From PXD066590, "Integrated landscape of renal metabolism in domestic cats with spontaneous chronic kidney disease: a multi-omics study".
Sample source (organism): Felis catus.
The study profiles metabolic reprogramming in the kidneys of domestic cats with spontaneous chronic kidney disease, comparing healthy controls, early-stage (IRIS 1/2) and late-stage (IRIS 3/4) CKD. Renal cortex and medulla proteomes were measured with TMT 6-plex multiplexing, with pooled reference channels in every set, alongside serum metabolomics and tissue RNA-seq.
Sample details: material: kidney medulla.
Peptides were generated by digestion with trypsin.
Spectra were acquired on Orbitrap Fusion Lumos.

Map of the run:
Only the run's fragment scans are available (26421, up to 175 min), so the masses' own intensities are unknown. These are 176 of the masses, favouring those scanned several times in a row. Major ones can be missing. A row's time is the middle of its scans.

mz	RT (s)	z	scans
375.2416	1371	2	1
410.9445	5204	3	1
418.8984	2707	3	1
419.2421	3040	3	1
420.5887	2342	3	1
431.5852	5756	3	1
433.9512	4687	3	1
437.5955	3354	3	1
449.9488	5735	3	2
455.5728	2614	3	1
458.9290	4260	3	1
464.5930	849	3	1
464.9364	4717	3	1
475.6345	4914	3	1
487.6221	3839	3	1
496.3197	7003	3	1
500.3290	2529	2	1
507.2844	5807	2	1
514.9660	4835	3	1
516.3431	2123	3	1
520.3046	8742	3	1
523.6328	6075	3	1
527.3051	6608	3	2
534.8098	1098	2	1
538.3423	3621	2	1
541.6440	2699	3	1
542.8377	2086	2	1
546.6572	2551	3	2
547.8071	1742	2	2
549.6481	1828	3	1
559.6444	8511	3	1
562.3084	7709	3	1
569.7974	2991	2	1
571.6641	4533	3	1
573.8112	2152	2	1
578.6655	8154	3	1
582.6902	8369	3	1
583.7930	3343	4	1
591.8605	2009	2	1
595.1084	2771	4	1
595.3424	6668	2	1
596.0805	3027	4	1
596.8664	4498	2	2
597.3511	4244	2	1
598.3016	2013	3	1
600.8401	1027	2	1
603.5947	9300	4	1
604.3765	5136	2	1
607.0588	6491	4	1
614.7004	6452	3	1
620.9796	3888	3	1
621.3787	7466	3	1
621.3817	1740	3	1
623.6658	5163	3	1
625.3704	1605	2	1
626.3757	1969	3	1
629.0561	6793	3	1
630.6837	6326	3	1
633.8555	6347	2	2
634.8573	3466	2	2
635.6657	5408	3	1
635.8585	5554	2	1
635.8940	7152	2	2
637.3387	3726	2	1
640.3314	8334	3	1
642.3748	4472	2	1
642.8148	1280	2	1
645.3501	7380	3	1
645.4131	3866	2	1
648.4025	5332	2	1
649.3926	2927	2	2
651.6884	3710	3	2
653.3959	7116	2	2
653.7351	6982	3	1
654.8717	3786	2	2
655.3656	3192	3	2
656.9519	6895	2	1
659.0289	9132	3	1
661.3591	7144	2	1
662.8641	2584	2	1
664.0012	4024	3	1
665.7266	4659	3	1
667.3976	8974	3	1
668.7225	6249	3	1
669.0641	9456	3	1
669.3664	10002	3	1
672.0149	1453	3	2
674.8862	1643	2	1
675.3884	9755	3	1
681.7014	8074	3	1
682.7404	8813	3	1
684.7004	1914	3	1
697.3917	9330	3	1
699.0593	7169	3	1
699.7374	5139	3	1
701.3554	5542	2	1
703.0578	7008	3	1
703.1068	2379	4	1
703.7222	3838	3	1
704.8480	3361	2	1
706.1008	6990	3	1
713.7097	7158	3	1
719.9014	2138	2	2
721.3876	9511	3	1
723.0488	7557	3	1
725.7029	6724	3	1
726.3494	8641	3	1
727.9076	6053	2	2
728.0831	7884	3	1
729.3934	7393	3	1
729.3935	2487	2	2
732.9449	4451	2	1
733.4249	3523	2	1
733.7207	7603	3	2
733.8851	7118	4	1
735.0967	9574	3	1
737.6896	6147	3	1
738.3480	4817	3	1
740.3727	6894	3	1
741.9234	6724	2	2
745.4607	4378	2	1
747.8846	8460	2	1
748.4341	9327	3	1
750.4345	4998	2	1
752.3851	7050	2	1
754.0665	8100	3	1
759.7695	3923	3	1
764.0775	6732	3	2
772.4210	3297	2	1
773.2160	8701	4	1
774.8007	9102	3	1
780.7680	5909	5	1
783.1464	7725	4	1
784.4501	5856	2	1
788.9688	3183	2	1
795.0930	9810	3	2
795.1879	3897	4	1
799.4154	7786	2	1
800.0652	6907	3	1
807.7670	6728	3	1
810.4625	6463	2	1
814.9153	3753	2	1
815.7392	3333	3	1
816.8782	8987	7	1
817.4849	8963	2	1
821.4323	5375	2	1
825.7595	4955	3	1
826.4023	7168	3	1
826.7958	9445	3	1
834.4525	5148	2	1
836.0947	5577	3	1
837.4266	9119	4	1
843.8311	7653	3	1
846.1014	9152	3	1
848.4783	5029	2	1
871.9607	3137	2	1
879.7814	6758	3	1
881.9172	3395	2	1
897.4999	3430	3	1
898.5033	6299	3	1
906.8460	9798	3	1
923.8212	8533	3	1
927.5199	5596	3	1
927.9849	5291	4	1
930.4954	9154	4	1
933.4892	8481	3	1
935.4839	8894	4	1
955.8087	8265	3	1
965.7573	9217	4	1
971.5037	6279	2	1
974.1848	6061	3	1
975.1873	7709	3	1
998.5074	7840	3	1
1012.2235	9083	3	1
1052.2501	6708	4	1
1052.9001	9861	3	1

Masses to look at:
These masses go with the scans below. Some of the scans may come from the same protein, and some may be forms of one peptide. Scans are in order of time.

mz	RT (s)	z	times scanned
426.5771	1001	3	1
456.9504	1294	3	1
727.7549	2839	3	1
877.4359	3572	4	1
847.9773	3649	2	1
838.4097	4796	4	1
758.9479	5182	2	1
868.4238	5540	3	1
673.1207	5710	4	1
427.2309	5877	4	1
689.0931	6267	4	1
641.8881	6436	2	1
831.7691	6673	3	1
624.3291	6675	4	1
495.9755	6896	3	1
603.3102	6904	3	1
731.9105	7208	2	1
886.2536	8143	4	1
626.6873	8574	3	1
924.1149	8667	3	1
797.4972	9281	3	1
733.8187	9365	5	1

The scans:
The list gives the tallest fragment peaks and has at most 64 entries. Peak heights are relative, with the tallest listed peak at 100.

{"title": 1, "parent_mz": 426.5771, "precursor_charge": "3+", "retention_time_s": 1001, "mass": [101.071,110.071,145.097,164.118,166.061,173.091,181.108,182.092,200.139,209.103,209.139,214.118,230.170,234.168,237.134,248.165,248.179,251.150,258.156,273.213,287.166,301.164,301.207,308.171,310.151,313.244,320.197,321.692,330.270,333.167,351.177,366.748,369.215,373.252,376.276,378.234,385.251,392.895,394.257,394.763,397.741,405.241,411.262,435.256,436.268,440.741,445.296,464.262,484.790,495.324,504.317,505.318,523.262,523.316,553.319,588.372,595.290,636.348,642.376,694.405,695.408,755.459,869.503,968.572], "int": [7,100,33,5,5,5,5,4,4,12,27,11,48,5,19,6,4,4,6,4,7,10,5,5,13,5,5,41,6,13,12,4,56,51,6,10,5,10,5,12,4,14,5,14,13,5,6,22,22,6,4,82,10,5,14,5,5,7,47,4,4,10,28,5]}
Peptide call: TAHVNIHK[TMT6plex]E
Confidence: 99%
Protein: EF-hand domain-containing protein (S100A12, A0ABI7X1Z7)
Annotated peaks: 110.07 (H immonium), 505.32 (y2), 369.22 (y7+++), 230.17 (tag ion), 642.38 (y3), 321.69 (y3++), 145.10 (a2), 869.50 (y5), 209.14 (HV-CO internal), 484.79 (y6++), 464.26 (HVNI internal), 237.13 (HV internal), 435.26 (y5++), 553.32 (y7++), 310.15 (b3), 209.10 (AH internal), 351.18 (HVN internal), 214.12 (VN internal), 378.23 (y4++), 755.46 (y4), 392.90 (y8+++), 523.26 (b5), 636.35 (b6), 495.32 (HK[TMT6plex] internal), 968.57 (y6), 173.09 (b2), 181.11 (AH-CO internal), 308.17 (AHV internal), 251.15 (IH internal)

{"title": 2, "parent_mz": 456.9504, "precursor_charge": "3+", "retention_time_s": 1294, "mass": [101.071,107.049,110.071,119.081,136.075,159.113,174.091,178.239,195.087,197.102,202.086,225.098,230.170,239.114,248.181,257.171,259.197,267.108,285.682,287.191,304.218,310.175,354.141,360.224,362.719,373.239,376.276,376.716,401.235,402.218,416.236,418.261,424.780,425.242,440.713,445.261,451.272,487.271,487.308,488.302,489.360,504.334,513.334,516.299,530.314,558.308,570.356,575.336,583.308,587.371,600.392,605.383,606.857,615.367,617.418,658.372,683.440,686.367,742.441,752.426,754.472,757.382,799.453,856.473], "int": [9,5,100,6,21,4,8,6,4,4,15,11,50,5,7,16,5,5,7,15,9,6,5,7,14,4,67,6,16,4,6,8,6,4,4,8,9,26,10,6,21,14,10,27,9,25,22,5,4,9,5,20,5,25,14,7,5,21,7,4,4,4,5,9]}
Peptide call: [TMT6plex]-SQAVHQLK[TMT6plex]
Confidence: 99%
Protein: Lysine--tRNA ligase (KARS1, A0ABI7W7T6)
Annotated peaks: 110.07 (H immonium), 376.28 (y1), 230.17 (tag ion), 516.30 (b3), 615.37 (b4), 489.36 (y2), 617.42 (y3), 101.07 (Q immonium), 451.27 (precursor-NH3+++), 587.37 (a4), 445.26 (b2), 488.30 (a3), 376.72 (b5++), 600.39 (y3-NH3), 754.47 (y4), 752.43 (b5)

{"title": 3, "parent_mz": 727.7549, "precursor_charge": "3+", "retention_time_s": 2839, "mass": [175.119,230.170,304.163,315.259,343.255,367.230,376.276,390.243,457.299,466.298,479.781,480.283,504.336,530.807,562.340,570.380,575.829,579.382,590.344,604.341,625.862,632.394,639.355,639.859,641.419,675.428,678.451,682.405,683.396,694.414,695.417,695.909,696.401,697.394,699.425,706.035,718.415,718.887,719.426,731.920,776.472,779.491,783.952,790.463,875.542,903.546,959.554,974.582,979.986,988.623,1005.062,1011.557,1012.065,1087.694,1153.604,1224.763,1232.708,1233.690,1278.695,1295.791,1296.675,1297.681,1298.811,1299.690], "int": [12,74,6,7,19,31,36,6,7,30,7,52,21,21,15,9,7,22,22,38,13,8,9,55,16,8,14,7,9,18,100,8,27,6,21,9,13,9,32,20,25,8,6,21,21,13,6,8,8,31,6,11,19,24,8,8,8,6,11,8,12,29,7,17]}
Peptide call: [TMT6plex]-EK[TMT6plex]QDTFALASQQK[TMT6plex]
Confidence: 99%
Protein: Acetyl-CoA acyltransferase 1 (ACAA1, A0ABI7WP67)
Annotated peaks: 230.17 (tag ion), 639.86 (b7++), 480.28 (b4++), 604.34 (b6++), 376.28 (y1), 719.43 (y4), 696.40 (b8++), 790.46 (y5), 504.34 (y2), 530.81 (b5++), 731.92 (b9++), 903.55 (y6), 974.58 (y7), 632.39 (y3), 959.55 (b4)

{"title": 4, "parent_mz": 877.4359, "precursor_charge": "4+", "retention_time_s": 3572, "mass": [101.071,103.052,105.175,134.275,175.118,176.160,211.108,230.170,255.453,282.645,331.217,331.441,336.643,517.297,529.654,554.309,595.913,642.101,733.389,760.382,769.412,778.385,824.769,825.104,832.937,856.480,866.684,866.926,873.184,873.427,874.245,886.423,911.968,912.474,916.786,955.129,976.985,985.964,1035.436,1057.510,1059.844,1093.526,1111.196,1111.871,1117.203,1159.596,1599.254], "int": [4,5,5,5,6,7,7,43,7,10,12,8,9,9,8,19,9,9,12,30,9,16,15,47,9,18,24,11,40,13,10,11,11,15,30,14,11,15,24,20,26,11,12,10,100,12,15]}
Peptide call: [TMT6plex]-TWQDC[Carbamidomethyl]DYK[TMT6plex]ESAQAATGEC[Carbamidomethyl]SATVGK[TMT6plex]R
Confidence: 99%
Protein: Cystatin kininogen-type domain-containing protein (KNG1, A0ABI7ZEX4)
Annotated peaks: 230.17 (tag ion), 873.18 (precursor-NH3++++), 760.38 (b4), 1035.44 (b6), 554.31 (y8++), 778.39 (b8++), 824.77 (y19+++), 985.96 (b12++), 912.47 (y16++ isotope), 873.43 (precursor-NH3++++ isotope), 331.22 (b1), 733.39 (y12++), 911.97 (y16++), 886.42 (b10++), 832.94 (y14++), 517.30 (b2), 175.12 (y1), 101.07 (Q immonium)

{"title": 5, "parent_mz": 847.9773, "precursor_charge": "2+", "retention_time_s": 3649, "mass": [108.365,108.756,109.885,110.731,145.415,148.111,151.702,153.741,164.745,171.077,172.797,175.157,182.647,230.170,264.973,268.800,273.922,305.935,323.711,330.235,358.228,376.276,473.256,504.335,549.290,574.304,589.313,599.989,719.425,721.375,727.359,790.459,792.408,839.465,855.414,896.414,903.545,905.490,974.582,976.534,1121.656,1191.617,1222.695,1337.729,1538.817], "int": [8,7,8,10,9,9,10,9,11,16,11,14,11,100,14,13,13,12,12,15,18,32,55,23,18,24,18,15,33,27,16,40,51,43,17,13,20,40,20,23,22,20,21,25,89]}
Relative to scan 3, this peptide measures about 486.30 Da lighter. Shared peaks include scan 3's y1, y2, y4, y5, y6 and y7. Shifted by that mass: that scan's b4 to 473.26 (b2 here).
Peptide call: [TMT6plex]-QDTFALASQQK[TMT6plex]
Confidence: 99%
Protein: Acetyl-CoA acyltransferase 1 (ACAA1, A0ABI7WP67)
Annotated peaks: 230.17 (tag ion), 473.26 (b2), 792.41 (b5), 839.47 (precursor-NH3++), 790.46 (y5), 905.49 (b6), 719.43 (y4), 376.28 (y1), 721.38 (b4), 1337.73 (y10), 574.30 (b3), 504.34 (y2), 976.53 (b7), 1121.66 (y8), 1222.70 (y9), 903.55 (y6), 1191.62 (b9), 974.58 (y7), 358.23 (b1), 330.24 (a1)

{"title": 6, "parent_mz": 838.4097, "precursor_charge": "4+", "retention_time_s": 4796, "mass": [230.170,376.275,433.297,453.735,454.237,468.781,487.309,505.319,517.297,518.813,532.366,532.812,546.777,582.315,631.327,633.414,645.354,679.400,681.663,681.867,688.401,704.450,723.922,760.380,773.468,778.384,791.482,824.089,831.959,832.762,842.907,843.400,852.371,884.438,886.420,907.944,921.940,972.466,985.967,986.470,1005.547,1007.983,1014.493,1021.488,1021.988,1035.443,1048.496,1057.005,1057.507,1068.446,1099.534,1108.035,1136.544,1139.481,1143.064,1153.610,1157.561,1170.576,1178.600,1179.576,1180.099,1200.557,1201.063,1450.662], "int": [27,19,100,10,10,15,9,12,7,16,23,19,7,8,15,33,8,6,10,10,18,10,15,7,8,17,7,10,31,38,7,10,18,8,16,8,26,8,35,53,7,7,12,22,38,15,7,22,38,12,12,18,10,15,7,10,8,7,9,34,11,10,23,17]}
Compared with scan 4, the neutral mass is about 156.10 Da lighter. Recurring here: scan 4's b2, b4, b6, b8++, b10++ and b12++.
Peptide call: [TMT6plex]-TWQDC[Carbamidomethyl]DYK[TMT6plex]ESAQAATGEC[Carbamidomethyl]SATVGK[TMT6plex]
Confidence: 99%
Protein: Cystatin kininogen-type domain-containing protein (KNG1, A0ABI7ZEX4)
Annotated peaks: 433.30 (y2), 986.47 (b12++ isotope), 1057.51 (b14++ isotope), 1021.99 (b13++ isotope), 985.97 (b12++), 633.41 (y4), 230.17 (tag ion), 921.94 (b11++), 1201.06 (b17++ isotope), 532.37 (y3), 1057.01 (b14++), 1021.49 (b13++), 376.28 (y1), 778.38 (b8++), 1450.66 (b22-H2O++), 886.42 (b10++), 1035.44 (b6), 704.45 (y5), 1200.56 (b17++), 645.35 (b3), 773.47 (y6-H2O), 842.91 (b9++), 791.48 (y6), 1048.50 (b14-NH3++), 760.38 (b4), 517.30 (b2)

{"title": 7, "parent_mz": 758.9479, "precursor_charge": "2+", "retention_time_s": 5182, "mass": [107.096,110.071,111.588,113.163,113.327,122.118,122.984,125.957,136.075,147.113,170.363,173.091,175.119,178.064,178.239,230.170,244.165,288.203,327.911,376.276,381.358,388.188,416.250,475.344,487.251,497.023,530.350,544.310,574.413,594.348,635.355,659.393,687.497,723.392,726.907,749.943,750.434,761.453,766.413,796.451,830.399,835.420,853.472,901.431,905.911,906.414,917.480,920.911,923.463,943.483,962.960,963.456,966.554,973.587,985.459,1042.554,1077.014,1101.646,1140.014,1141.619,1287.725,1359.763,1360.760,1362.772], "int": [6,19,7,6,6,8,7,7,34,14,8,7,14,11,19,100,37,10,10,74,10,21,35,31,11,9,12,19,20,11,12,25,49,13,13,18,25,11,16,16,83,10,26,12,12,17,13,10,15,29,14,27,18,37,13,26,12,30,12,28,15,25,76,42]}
Peptide call: [TMT6plex]-WQGNDIVVK[TMT6plex]
Confidence: 99%
Protein: Scaffold protein ILK (ILK, A0ABI7Z7G9)
Annotated peaks: 230.17 (tag ion), 830.40 (b5), 376.28 (y1), 687.50 (y4), 973.59 (y7), 416.25 (b1), 475.34 (y2), 1101.65 (y8), 943.48 (b6), 1141.62 (b8), 1042.55 (b7), 750.43 (precursor-NH3++), 574.41 (y3), 544.31 (b2), 749.94 (precursor-H2O++)

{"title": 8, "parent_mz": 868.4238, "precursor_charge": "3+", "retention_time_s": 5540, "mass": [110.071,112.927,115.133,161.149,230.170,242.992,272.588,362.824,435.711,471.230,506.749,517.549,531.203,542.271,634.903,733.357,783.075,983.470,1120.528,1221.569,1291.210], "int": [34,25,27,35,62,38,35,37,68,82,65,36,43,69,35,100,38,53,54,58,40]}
Peptide call: [TMT6plex]-SETADHAAAWLTHQGSFQGGFR
Confidence: 90%
Protein: C4a anaphylatoxin (A0ABI7YU38)
Annotated peaks: 733.36 (b5), 471.23 (b7++), 542.27 (b9++), 435.71 (b6++), 506.75 (b8++), 230.17 (tag ion), 1221.57 (y11), 1120.53 (y10), 983.47 (y9), 110.07 (H immonium)

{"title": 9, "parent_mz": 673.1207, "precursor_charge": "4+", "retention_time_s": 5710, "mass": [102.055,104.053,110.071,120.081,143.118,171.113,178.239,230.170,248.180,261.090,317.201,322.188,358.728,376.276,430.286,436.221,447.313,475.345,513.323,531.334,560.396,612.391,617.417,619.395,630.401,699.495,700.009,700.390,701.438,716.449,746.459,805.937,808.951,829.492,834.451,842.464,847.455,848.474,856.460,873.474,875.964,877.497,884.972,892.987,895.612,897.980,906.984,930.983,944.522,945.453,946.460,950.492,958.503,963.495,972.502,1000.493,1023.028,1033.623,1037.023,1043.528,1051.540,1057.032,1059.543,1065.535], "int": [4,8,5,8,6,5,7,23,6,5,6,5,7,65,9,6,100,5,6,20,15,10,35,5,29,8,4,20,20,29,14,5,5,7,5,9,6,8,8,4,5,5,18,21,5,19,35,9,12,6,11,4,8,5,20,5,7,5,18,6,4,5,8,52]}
Peptide call: [TMT6plex]-SITVAQDEGIRPNTTMEGLAK[TMT6plex]
Confidence: 99%
Protein: Acetyl-CoA acyltransferase 1 (ACAA1, A0ABI7WP67)
Annotated peaks: 447.31 (y2), 376.28 (y1), 1065.54 (b18++), 617.42 (y4), 906.98 (b15++), 630.40 (b4), 230.17 (tag ion), 531.33 (b3), 972.50 (b16++), 700.39 (b11++), 701.44 (b5), 897.98 (b15-H2O++), 1037.02 (b17++), 560.40 (y3), 746.46 (y5), 944.52 (b7), 612.39 (b4-H2O), 430.29 (b2), 930.98 (y15++), 104.05 (M immonium), 856.46 (b14++), 829.49 (b6), 143.12 (VA-CO internal), 513.32 (b3-H2O), 847.46 (b14-H2O++), 317.20 (b1), 808.95 (y13++), 1057.03 (b18-NH3++), 877.50 (y6), 805.94 (b13++), 261.09 (ME internal), 171.11 (VA internal), 963.50 (b16-H2O++), 102.06 (E immonium), 873.47 (y14++)

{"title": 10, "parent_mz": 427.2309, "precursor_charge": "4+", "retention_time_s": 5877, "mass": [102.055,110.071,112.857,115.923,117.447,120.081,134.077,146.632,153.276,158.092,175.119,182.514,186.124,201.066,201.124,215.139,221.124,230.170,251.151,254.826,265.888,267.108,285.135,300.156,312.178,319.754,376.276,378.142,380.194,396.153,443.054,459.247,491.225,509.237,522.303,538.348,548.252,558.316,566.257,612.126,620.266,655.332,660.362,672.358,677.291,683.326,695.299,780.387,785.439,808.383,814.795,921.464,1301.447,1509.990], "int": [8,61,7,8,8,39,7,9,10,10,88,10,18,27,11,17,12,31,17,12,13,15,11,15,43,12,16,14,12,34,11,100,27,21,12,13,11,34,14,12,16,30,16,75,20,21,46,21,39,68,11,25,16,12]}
Peptide call: LEEHLEGIINVFHR
Confidence: 99%
Protein: EF-hand domain-containing protein (S100A12, A0ABI7X1Z7)
Annotated peaks: 459.25 (y3), 175.12 (y1), 672.36 (y5), 808.38 (b7), 110.07 (H immonium), 312.18 (y2), 120.08 (F immonium), 785.44 (y6), 558.32 (y4), 396.15 (EEH internal), 655.33 (y5-NH3), 491.23 (b4-H2O), 921.46 (b8), 509.24 (b4), 780.39 (a7), 215.14 (a2), 251.15 (HL internal), 267.11 (EH internal), 300.16 (LEG internal), 378.14 (EEH-H2O internal), 380.19 (EHL internal), 285.14 (FH internal), 158.09 (y1-NH3), 102.06 (E immonium)

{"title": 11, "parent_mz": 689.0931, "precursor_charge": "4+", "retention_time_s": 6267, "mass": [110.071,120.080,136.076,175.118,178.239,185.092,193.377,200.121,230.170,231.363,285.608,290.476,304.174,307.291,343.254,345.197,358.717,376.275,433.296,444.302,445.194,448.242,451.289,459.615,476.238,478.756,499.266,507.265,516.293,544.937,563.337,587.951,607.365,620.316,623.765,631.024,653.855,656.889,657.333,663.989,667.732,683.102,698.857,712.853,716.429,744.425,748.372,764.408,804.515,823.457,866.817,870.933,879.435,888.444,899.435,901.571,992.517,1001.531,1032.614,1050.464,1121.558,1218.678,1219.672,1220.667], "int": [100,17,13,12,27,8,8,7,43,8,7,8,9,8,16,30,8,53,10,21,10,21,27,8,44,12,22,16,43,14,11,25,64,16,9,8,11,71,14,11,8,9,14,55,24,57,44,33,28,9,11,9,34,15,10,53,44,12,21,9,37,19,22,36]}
Peptide call: [TMT6plex]-ITYHPDGPEGQAHEIDFTPPFR
Confidence: 99%
Protein: Lysine--tRNA ligase (KARS1, A0ABI7W7T6)
Annotated peaks: 110.07 (H immonium), 607.37 (b3), 744.43 (b4), 712.85 (b11++), 748.37 (b12++), 992.52 (y8), 516.29 (y4), 230.17 (tag ion), 1121.56 (y9), 879.44 (y7), 764.41 (y6), 587.95 (b14+++), 716.43 (a4), 499.27 (y4-NH3), 444.30 (b2), 120.08 (F immonium), 620.32 (b9++), 507.27 (b7++), 343.25 (b1), 544.94 (b13+++), 136.08 (Y immonium), 175.12 (y1), 478.76 (b6++), 663.99 (b16+++), 899.44 (y16++), 304.17 (y2-H2O)

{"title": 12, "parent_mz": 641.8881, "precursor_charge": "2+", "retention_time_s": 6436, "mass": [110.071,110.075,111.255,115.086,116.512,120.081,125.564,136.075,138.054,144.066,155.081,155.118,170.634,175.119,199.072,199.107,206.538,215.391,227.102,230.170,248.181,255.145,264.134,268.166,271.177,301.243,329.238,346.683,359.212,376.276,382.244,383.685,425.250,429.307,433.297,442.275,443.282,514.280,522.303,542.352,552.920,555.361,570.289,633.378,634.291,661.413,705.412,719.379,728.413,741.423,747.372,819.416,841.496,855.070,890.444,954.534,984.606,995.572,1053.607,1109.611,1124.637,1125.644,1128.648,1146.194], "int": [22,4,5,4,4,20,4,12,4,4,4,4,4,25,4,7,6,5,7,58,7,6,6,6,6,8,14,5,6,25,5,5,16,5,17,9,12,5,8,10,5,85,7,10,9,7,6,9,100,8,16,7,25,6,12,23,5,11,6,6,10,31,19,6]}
Peptide call: [TMT6plex]-VNVADLPGLR
Confidence: 99%
Protein: C4a anaphylatoxin (A0ABI7YU38)
Annotated peaks: 728.41 (b5), 555.36 (y5), 230.17 (tag ion), 175.12 (y1), 841.50 (b6), 954.53 (y9), 425.25 (y4-NH3), 329.24 (b1), 443.28 (b2), 995.57 (b8), 633.38 (precursor-NH3++), 542.35 (b3), 442.28 (y4), 301.24 (a1), 741.42 (y7), 268.17 (LPG internal), 271.18 (y2-NH3), 155.08 (PG internal)

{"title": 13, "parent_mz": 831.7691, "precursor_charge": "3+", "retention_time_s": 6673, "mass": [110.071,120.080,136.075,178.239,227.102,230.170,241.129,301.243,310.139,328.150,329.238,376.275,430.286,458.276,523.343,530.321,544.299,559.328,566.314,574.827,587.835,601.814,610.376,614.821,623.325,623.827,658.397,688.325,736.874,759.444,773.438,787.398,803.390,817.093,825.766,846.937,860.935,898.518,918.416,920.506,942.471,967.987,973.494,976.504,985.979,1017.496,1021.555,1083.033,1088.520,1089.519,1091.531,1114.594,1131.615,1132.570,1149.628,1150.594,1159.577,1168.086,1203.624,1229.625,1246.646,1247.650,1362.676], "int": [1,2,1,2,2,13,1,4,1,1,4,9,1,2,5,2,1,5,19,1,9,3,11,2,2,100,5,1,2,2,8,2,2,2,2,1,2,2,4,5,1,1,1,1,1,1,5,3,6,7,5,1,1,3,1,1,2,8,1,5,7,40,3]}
Peptide call: [TMT6plex]-VTEVTRTDDPETFYSFK[TMT6plex]
Confidence: 99%
Protein: Cystatin kininogen-type domain-containing protein (KNG1, A0ABI7ZEX4)
Annotated peaks: 623.83 (b9++), 1247.65 (y8), 566.31 (b8++), 230.17 (tag ion), 610.38 (y3), 376.28 (y1), 773.44 (y4), 1246.65 (b9), 559.33 (b3), 658.40 (b4), 523.34 (y2), 1229.63 (b9-NH3), 920.51 (y5), 1021.56 (y6), 329.24 (b1), 301.24 (a1), 1083.03 (y16++), 1362.68 (y9), 759.44 (b5), 736.87 (b11++), 825.77 (precursor-H2O+++), 614.82 (b9-H2O++), 458.28 (b6++), 787.40 (b12++), 898.52 (b6-NH3), 120.08 (F immonium), 860.94 (b13++), 227.10 (PE internal), 967.99 (y14++), 430.29 (b2), 310.14 (PET-H2O internal), 1114.59 (b8-NH3), 985.98 (b15++), 136.08 (Y immonium), 942.47 (b14++), 1131.62 (b8), 1150.59 (y7), 328.15 (PET internal)

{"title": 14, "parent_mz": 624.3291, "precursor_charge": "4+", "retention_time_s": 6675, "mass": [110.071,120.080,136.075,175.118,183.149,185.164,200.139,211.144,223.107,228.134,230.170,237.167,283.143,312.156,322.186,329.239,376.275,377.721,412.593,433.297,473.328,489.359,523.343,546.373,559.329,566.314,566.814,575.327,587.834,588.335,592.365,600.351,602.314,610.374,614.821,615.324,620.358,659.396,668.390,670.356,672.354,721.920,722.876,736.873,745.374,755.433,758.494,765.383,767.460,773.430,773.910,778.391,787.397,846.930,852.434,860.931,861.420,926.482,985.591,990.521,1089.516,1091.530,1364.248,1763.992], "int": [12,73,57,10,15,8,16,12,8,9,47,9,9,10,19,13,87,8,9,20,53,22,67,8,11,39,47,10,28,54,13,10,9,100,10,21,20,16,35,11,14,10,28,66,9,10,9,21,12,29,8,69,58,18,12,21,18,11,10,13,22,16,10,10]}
Peptide call: [TMT6plex]-VTEVTRTDDPETFYSFK[TMT6plex] picked at isotope +1
Confidence: 99%
Protein: Cystatin kininogen-type domain-containing protein (KNG1, A0ABI7ZEX4)
Annotated peaks: 610.37 (y3), 376.28 (y1), 120.08 (F immonium), 778.39 (b12-H2O++), 523.34 (y2), 736.87 (b11++), 787.40 (b12++), 136.08 (Y immonium), 566.81 (b8++ isotope), 230.17 (tag ion), 566.31 (b8++), 773.43 (y4), 860.93 (b13++), 615.32 (b9-H2O++ isotope), 672.35 (b10++), 592.37 (y3-H2O), 329.24 (b1), 559.33 (b3), 755.43 (y4-H2O), 614.82 (b9-H2O++)

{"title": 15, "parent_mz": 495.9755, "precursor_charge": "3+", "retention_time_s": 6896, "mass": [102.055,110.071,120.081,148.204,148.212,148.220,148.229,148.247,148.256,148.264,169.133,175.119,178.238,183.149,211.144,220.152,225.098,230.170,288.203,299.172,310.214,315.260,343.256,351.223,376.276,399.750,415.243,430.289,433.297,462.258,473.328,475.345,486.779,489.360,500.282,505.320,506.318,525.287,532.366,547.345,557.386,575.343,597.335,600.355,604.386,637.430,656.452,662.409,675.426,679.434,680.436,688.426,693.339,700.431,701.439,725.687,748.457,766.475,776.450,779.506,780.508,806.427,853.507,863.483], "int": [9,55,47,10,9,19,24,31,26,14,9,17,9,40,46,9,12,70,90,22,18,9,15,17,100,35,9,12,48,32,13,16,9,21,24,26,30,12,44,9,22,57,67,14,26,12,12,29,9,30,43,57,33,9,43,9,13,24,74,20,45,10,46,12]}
Peptide call: [TMT6plex]-MTILPPVEK[TMT6plex]
Confidence: 99%
Protein: alanine transaminase (GPT2, A0ABI7W8L2)
Annotated peaks: 376.28 (y1), 230.17 (tag ion), 688.43 (b4), 575.34 (b3), 701.44 (y4), 399.75 (y5++), 462.26 (b2), 505.32 (y2), 604.39 (y3), 351.22 (y4++), 547.35 (a3), 102.06 (E immonium)

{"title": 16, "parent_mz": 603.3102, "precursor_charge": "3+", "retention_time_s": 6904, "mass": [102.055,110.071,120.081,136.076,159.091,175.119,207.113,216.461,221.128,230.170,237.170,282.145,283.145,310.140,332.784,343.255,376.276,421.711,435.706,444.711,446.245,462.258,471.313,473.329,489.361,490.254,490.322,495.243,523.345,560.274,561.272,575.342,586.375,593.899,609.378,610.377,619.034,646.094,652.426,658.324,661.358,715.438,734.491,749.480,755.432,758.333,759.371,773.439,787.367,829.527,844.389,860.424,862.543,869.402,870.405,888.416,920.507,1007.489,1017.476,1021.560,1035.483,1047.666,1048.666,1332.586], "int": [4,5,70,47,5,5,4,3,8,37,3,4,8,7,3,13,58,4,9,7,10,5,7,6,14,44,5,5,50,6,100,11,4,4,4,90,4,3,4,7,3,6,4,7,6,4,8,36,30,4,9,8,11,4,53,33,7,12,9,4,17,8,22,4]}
Against scan 13, this peptide measures about 685.38 Da lighter. Recurring here: scan 13's y1, y2, y3, y4, y5 and y6. Moved by the same mass: scan 13's b8 to 446.25 (b2 here), b9 to 561.27 (b3 here).
Peptide call: [TMT6plex]-TDDPETFYSFK[TMT6plex]
Confidence: 99%
Protein: Cystatin kininogen-type domain-containing protein (KNG1, A0ABI7ZEX4)
Annotated peaks: 561.27 (b3), 610.38 (y3), 120.08 (F immonium), 376.28 (y1), 870.41 (b6-H2O), 523.35 (y2), 136.08 (Y immonium), 230.17 (tag ion), 773.44 (y4), 888.42 (b6), 787.37 (b5), 1035.48 (b7), 1007.49 (a7), 446.25 (b2), 1017.48 (b7-H2O), 759.37 (a5), 860.42 (a6), 920.51 (y5), 658.32 (b4), 755.43 (y4-H2O), 1021.56 (y6), 102.06 (E immonium)

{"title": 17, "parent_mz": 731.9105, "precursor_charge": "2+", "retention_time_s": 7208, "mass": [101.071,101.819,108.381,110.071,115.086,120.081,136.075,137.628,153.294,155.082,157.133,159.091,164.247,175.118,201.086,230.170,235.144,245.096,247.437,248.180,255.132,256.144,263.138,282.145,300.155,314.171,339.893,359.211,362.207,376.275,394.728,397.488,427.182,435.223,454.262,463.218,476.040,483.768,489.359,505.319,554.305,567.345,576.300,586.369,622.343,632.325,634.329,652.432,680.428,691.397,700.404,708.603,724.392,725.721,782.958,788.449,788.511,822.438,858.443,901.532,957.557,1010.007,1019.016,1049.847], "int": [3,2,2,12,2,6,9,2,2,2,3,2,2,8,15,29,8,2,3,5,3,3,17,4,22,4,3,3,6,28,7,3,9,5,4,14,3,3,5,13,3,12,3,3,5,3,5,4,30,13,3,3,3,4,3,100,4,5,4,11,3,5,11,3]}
Peptide call: AEVYVIPWEK[TMT6plex]
Confidence: 99%
Protein: Cystatin kininogen-type domain-containing protein (KNG1, A0ABI7ZEX4)
Annotated peaks: 788.45 (y4), 230.17 (tag ion), 376.28 (y1), 300.16 (b3), 263.14 (VY internal), 201.09 (b2), 463.22 (b4), 691.40 (y3), 505.32 (y2), 901.53 (y5), 136.08 (Y immonium), 235.14 (VY-CO internal), 362.21 (VYV internal), 435.22 (a4), 282.15 (b3-H2O), 159.09 (W immonium)

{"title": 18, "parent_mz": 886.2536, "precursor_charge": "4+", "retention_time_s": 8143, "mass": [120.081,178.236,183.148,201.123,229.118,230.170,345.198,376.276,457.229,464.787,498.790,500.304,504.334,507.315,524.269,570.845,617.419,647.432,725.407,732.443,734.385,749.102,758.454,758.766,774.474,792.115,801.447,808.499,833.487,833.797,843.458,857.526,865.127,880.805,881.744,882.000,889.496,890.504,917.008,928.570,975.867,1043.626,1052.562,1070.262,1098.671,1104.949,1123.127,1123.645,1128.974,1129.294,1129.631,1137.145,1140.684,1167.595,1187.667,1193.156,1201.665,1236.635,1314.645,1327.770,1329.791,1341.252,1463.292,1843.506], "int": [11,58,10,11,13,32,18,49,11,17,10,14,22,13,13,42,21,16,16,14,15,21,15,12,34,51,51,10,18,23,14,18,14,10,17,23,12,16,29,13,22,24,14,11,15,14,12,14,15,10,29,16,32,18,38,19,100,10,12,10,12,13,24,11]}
Peptide call: [TMT6plex]-DLPRPSEVNETILRPLNVEPPLTDLQK[TMT6plex]
Confidence: 99%
Protein: Cell division cycle 5 like (CDC5L, A0ABI7YMY0)
Annotated peaks: 1201.67 (b19++), 801.45 (b19+++), 376.28 (y1), 570.85 (y8++), 1140.68 (y8), 230.17 (tag ion), 917.01 (b14-NH3++), 1043.63 (y7), 1463.29 (b24++), 833.80 (b20+++), 882.00 (precursor-NH3++++), 975.87 (b24+++), 504.33 (y2), 617.42 (y3), 1193.16 (b19-NH3++), 833.49 (y5), 345.20 (b1), 464.79 (y6-H2O++), 881.74 (precursor-H2O++++), 1137.15 (b18++), 725.41 (b17+++), 734.39 (b11++), 732.44 (y4), 524.27 (PPLTD internal), 229.12 (EV internal), 928.57 (y6-H2O), 201.12 (EV-CO internal)
Probably mixed in: [TMT6plex]-LTGTVGVAAVTAGPGLTNTVTAVK[TMT6plex]/3 at m/z 886.19, with 647.43 (y4), 857.53 (b7), 1098.67 (b10), 1327.77 (b13), 1329.79 (y11)

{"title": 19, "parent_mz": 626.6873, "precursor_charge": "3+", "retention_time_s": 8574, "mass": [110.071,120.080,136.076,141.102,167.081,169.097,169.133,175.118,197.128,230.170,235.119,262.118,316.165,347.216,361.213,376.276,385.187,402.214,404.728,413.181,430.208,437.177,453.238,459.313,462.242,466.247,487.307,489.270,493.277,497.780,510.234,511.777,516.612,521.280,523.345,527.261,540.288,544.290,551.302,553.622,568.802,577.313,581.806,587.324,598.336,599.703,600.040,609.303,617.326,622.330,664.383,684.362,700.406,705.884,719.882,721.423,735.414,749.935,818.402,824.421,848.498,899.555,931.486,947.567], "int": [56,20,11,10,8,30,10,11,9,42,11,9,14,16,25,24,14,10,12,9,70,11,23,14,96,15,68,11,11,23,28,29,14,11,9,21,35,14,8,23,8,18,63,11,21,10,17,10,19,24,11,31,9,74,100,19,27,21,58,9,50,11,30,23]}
Peptide call: [TMT6plex]-C[Carbamidomethyl]VQSNIVLLTQAFR
Confidence: 99%
Protein: glutaminase (GLS, A0ABI7ZHV7)
Annotated peaks: 818.40 (b5), 848.50 (y7), 230.17 (tag ion), 931.49 (b6), 735.41 (y6), 622.33 (y5), 947.57 (y8), 120.08 (F immonium), 617.33 (b3), 521.28 (y4), 489.27 (b2), 175.12 (y1)

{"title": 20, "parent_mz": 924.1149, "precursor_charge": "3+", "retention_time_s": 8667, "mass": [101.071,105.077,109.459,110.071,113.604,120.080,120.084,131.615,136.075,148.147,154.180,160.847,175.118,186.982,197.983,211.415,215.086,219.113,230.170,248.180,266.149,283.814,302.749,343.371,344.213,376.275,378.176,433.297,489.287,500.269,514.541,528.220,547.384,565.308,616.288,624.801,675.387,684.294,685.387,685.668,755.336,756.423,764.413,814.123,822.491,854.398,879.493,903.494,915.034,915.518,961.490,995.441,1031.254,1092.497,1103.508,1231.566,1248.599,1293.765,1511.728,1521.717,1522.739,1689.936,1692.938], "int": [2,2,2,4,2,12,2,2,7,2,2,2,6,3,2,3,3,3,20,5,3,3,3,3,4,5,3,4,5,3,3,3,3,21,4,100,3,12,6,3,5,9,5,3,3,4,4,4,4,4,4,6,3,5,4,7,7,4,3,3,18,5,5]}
Peptide call: [TMT6plex]-GGPPFAFVEFEDPRDAEDAVYGR
Confidence: 90%
Protein: RRM domain-containing protein (SRSF1, A0ABI7ZQ09)
Annotated peaks: 624.80 (y11++), 565.31 (y5), 230.17 (tag ion), 1522.74 (b12), 684.29 (PRDAED internal), 120.08 (F immonium), 756.42 (b6), 1248.60 (y11), 1231.57 (y11-NH3), 136.08 (Y immonium), 175.12 (y1), 995.44 (y9), 685.39 (b5), 616.29 (y11-NH3++), 1103.51 (b18++), 344.21 (b2), 903.49 (b7), 378.18 (y3-NH3), 219.11 (FA internal)

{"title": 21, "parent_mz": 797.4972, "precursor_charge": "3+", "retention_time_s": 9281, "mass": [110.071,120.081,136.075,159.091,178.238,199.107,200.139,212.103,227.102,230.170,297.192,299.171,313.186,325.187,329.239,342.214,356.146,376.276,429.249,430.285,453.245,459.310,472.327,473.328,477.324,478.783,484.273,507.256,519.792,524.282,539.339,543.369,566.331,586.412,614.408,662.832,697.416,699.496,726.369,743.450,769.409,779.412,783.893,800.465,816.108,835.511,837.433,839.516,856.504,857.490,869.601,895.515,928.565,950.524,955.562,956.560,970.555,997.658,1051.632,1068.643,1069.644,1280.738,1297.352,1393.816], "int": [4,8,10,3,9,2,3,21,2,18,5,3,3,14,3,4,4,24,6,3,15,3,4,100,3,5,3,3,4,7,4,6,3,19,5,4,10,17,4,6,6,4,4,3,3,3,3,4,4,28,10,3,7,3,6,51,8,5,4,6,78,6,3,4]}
Peptide call: [TMT6plex]-VTIAQ[Deamidated]GGVLPNIQAVLLPK[TMT6plex]
Confidence: 99%
Protein: Histone H2A (A0ABI7XWY6)
Annotated peaks: 473.33 (y2), 1069.64 (b9), 956.56 (b8), 857.49 (b7), 376.28 (y1), 212.10 (PN internal), 586.41 (y3), 230.17 (tag ion), 699.50 (y4), 453.25 (PNIQ internal), 325.19 (LPN internal), 869.60 (y6), 524.28 (PNIQA internal), 928.57 (a8), 743.45 (b5), 543.37 (b3), 1280.74 (b11), 997.66 (y7), 614.41 (b4), 1393.82 (b12), 1051.63 (b9-H2O), 800.47 (b6), 299.17 (QAV internal), 430.29 (b2), 313.19 (IQA internal), 329.24 (b1)

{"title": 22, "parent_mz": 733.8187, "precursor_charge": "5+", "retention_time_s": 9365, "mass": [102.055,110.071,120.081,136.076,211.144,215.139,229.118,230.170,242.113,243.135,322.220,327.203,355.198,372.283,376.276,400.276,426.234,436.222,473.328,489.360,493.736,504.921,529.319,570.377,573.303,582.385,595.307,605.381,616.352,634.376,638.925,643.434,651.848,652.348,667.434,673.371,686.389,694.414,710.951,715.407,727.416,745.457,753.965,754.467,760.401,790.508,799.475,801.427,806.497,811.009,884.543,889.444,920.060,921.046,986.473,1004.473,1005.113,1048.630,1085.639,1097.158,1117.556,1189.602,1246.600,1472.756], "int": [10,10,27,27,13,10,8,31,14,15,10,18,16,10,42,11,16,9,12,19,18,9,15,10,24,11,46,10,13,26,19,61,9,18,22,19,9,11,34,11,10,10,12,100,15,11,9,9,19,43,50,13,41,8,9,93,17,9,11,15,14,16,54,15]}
Peptide call: [TMT6plex]-GIESGSEDLEILPSGLAFISSGLK[TMT6plex]YPGIK[TMT6plex]
Confidence: 99%
Protein: Paraoxonase (PON1, A0ABI7WBS0)
Annotated peaks: 754.47 (y10++), 1004.47 (b8), 643.43 (y4), 1246.60 (b10), 884.54 (y12++), 811.01 (y11++), 376.28 (y1), 920.06 (y13++), 710.95 (y9++), 230.17 (tag ion), 136.08 (Y immonium), 120.08 (F immonium), 573.30 (PSGLAF internal), 667.43 (y8++), 638.93 (y7++), 806.50 (y5), 489.36 (y2), 673.37 (b5), 1005.11 (y15++), 426.23 (PSGLA internal), 355.20 (LPSG internal), 529.32 (b3), 243.14 (IE internal), 1472.76 (b12), 760.40 (b6), 1097.16 (y17++), 1117.56 (b9), 242.11 (PSG internal), 889.44 (b7), 616.35 (b4), 211.14 (LP internal), 582.39 (y6++), 400.28 (b2), 322.22 (y4++), 215.14 (IE-CO internal), 745.46 (y10-H2O++), 372.28 (a2), 102.06 (E immonium), 1048.63 (y16++), 229.12 (DL internal)

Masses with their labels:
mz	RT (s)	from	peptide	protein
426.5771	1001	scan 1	TAHVNIHK[TMT6plex]E	S100A12
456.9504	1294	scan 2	[TMT6plex]-SQAVHQLK[TMT6plex]	KARS1
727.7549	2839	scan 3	[TMT6plex]-EK[TMT6plex]QDTFALASQQK[TMT6plex]	ACAA1
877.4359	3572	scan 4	[TMT6plex]-TWQDC[Carbamidomethyl]DYK[TMT6plex]ESAQAATGEC[Carbamidomethyl]SATVGK[TMT6plex]R	KNG1
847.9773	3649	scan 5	[TMT6plex]-QDTFALASQQK[TMT6plex]	ACAA1
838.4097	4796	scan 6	[TMT6plex]-TWQDC[Carbamidomethyl]DYK[TMT6plex]ESAQAATGEC[Carbamidomethyl]SATVGK[TMT6plex]	KNG1
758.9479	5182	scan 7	[TMT6plex]-WQGNDIVVK[TMT6plex]	ILK
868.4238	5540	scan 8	[TMT6plex]-SETADHAAAWLTHQGSFQGGFR	C4a anaphylatoxin (A0ABI7YU38)
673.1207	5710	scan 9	[TMT6plex]-SITVAQDEGIRPNTTMEGLAK[TMT6plex]	ACAA1
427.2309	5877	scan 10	LEEHLEGIINVFHR	S100A12
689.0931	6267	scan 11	[TMT6plex]-ITYHPDGPEGQAHEIDFTPPFR	KARS1
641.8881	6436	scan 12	[TMT6plex]-VNVADLPGLR	C4a anaphylatoxin (A0ABI7YU38)
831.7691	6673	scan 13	[TMT6plex]-VTEVTRTDDPETFYSFK[TMT6plex]	KNG1
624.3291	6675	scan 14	[TMT6plex]-VTEVTRTDDPETFYSFK[TMT6plex] picked at isotope +1	KNG1
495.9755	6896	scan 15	[TMT6plex]-MTILPPVEK[TMT6plex]	GPT2
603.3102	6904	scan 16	[TMT6plex]-TDDPETFYSFK[TMT6plex]	KNG1
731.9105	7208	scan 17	AEVYVIPWEK[TMT6plex]	KNG1
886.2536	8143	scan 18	[TMT6plex]-DLPRPSEVNETILRPLNVEPPLTDLQK[TMT6plex]	CDC5L
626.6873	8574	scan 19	[TMT6plex]-C[Carbamidomethyl]VQSNIVLLTQAFR	GLS
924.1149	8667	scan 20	[TMT6plex]-GGPPFAFVEFEDPRDAEDAVYGR	SRSF1
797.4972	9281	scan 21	[TMT6plex]-VTIAQ[Deamidated]GGVLPNIQAVLLPK[TMT6plex]	Histone H2A (A0ABI7XWY6)
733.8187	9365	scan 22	[TMT6plex]-GIESGSEDLEILPSGLAFISSGLK[TMT6plex]YPGIK[TMT6plex]	PON1

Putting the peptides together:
- Scans 1 and 10: 2 peptides of EF-hand domain-containing protein (S100A12, A0ABI7X1Z7). These scans cover residues 13-26 and 93-101 of its 101 residues.
- Scans 2 and 11: 2 peptides of Lysine--tRNA ligase (KARS1, A0ABI7W7T6). These scans cover residues 109-116 and 399-420 of its 625 residues.
- Scans 3, 5 and 9: 3 peptides of Acetyl-CoA acyltransferase 1 (ACAA1, A0ABI7WP67). These scans cover residues 199-211 and 241-261 of its 426 residues.
- Scans 4, 6, 13, 14, 16 and 17: 5 peptides of Cystatin kininogen-type domain-containing protein (KNG1, A0ABI7ZEX4). These scans cover residues 59-75, 90-114 and 353-362 of its 644 residues.
- Scans 8 and 12: 2 peptides of C4a anaphylatoxin (A0ABI7YU38). These scans cover residues 433-442 and 1383-1404 of its 1848 residues.